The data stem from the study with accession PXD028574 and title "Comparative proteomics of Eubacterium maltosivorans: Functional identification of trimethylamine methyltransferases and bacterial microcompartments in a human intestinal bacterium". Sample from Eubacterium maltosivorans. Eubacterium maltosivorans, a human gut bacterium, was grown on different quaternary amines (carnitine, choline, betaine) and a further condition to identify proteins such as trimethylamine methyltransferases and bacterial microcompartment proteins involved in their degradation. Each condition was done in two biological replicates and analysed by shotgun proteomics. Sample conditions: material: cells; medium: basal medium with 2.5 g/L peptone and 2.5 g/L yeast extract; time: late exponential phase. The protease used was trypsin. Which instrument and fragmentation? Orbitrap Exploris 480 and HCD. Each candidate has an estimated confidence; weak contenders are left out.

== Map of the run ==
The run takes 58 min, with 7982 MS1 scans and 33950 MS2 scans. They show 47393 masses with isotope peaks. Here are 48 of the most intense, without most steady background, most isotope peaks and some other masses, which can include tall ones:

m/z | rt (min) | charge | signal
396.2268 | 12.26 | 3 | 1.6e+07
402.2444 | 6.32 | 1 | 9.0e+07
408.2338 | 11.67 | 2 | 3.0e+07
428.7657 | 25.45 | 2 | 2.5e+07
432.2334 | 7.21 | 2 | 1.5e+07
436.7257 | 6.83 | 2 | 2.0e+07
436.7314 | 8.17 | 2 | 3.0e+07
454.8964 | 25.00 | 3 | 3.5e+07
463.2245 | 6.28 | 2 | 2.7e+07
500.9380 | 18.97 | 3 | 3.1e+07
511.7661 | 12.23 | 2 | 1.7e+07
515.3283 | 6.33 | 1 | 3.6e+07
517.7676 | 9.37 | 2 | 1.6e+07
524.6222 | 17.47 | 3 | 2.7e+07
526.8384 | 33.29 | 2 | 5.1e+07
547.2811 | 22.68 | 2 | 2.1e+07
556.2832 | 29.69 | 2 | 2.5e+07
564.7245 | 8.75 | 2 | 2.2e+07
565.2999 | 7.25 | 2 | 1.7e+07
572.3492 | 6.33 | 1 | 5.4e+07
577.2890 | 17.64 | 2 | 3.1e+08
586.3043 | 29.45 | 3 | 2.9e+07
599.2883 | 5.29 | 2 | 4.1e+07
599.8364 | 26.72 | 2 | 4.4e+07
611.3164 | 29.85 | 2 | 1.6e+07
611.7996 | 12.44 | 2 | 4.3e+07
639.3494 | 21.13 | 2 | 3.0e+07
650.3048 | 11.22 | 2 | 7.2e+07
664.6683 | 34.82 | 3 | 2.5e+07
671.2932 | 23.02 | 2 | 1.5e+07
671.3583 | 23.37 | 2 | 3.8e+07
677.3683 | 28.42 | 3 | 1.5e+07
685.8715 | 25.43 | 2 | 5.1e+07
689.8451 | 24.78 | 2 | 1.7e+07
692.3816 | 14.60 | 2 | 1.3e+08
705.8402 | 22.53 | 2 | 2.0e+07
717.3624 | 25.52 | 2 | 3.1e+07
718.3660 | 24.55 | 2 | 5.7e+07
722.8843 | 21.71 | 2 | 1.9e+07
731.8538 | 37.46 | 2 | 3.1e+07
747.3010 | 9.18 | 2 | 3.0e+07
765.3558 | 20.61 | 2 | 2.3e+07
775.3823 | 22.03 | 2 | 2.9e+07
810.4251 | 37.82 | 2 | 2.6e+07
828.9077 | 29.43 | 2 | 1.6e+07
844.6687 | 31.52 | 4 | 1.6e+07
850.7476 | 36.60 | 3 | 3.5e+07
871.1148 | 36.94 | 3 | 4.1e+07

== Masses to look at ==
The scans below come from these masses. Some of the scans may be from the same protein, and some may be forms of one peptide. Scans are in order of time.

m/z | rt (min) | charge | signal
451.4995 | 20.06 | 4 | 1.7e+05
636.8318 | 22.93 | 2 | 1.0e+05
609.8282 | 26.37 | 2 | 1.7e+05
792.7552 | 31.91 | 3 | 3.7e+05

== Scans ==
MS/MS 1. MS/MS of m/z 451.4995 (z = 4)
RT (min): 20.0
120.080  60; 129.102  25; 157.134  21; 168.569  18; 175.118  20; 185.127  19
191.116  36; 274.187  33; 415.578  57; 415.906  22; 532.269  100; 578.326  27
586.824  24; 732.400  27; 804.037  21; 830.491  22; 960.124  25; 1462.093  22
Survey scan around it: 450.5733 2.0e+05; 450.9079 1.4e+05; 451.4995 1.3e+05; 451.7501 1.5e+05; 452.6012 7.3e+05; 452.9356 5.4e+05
Peaks accounted for:
y1 +R	175.12
y2 +V	274.19
y4 +EE	532.27
y6 +TV	732.40
b10^2+	586.82
a2	191.12
F immonium	120.08
Candidate sequences:
#1 AFKRPIDKDTVEEVR [very likely, 90%]

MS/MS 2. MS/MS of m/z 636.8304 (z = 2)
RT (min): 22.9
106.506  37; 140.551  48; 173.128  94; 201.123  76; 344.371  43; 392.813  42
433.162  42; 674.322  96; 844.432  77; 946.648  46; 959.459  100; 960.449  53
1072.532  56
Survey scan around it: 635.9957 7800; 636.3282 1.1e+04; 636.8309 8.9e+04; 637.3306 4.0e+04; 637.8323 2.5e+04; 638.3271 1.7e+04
Peaks accounted for:
y5	674.32
y7 +GL	844.43
y8 +D	959.46
y9 +L	1072.53
b2 +SL	201.12
a2	173.13
Candidate sequences:
#1 SLLDGLNEQQR [very likely, 90%]

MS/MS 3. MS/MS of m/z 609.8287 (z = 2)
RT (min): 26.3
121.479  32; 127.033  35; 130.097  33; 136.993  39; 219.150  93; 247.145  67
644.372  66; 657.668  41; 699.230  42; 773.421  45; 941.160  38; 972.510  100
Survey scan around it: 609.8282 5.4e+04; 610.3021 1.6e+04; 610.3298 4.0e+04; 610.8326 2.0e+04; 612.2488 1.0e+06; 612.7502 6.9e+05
Peaks accounted for:
y5	644.37
y6 +E	773.42
y8 +AQ	972.51
b2 +FV	247.15
a2	219.15
Candidate sequences:
#1 FVAQEIENLR [very likely, 90%]

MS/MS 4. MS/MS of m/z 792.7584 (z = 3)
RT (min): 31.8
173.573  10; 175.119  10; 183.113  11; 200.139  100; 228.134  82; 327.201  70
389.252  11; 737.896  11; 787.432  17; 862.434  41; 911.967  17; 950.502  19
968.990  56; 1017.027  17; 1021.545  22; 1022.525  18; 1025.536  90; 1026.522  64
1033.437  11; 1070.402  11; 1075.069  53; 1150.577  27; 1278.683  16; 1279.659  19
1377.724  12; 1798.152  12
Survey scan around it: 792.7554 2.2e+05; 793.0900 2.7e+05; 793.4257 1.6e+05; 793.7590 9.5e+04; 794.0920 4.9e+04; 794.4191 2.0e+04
Peaks accounted for:
y1 +R	175.12
y3 +TI	389.25
y7	787.43
y8 +Y	950.50
y9 +A	1021.55
y10 +E	1150.58
y11 +K	1278.68
y12 +V	1377.72
y16^2+	862.43
y17^2+ +V	911.97
y18^2+ +N	968.99
y19^2+ +L	1025.54
y20^2+ +V	1075.07
b2 +NL	228.13
b3 +V	327.20
y19-17^2+	1017.03
a2	200.14
Candidate sequences:
#1 NLVLNVGDSSVKEAYNNAVTIR [near certain, 99%]

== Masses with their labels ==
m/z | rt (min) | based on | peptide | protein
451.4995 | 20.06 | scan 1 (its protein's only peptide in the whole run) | AFKRPIDKDTVEEVR | DUF448 domain-containing protein (A0A2A5TG49) (rests on one peptide)
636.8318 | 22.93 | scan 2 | SLLDGLNEQQR | pcrA
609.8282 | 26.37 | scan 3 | FVAQEIENLR | pcrA
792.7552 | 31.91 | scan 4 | NLVLNVGDSSVKEAYNNAVTIR | Acetyl-CoA synthase subunit gamma (A0A4V1GMH0)

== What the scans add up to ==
- Scans 2 and 3: 2 peptides of ATP-dependent DNA helicase (pcrA, A0A4P9CBN4). These scans cover residues 2-12 and 331-340 of its 734 residues.